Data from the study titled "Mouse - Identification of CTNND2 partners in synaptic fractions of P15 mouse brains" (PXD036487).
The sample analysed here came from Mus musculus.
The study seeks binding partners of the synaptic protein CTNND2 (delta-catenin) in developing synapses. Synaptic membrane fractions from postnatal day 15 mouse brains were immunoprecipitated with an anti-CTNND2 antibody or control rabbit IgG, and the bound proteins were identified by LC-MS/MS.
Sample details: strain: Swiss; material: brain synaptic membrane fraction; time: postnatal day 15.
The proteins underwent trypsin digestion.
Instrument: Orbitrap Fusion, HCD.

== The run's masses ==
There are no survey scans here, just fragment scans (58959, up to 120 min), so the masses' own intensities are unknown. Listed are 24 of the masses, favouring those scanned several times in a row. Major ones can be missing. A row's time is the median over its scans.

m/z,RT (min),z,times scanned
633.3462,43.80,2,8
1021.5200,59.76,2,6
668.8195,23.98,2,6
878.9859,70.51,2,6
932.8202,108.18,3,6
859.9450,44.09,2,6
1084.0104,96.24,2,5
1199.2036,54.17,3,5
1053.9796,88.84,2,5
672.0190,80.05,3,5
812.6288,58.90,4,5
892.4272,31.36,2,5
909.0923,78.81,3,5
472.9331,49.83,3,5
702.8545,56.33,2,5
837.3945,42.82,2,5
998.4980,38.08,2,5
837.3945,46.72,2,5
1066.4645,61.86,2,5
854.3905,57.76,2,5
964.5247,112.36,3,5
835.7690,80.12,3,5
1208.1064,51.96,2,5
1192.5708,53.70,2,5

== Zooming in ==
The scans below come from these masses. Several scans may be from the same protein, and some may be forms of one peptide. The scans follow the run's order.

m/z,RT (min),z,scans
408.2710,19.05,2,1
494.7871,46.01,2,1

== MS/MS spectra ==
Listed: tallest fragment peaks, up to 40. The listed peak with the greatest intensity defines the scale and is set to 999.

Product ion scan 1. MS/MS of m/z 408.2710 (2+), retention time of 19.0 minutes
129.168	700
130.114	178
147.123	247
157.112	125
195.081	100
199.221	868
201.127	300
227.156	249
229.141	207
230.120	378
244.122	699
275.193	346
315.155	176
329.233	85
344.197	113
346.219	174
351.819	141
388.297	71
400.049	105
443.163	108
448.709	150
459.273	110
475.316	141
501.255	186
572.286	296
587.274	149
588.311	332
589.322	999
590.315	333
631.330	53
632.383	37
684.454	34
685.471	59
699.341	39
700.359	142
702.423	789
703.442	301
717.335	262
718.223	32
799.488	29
Assignments: 388.30 y3 | 475.32 y4 | 702.42 y6 | 684.45 y6-H2O
Best candidate: ILNSLKK 75%

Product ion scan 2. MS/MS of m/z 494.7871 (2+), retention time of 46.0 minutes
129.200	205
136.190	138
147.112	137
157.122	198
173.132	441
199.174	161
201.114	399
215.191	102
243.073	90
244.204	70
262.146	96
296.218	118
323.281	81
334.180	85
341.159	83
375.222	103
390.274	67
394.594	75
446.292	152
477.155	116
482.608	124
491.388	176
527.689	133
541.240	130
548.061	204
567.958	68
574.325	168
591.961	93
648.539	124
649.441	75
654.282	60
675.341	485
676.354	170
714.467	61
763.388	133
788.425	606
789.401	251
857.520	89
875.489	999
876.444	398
Assignments: 147.11 y1 | 262.15 y2 | 375.22 y3 | 574.33 y5 | 675.34 y6 | 788.43 y7 | 875.49 y8 | 173.13 a2 | 676.35 y6 isotope
Best candidate: ISLTQALDK 99%

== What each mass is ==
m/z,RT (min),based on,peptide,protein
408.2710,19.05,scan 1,ILNSLKK (uncertain),-
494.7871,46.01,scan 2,ISLTQALDK,Fat2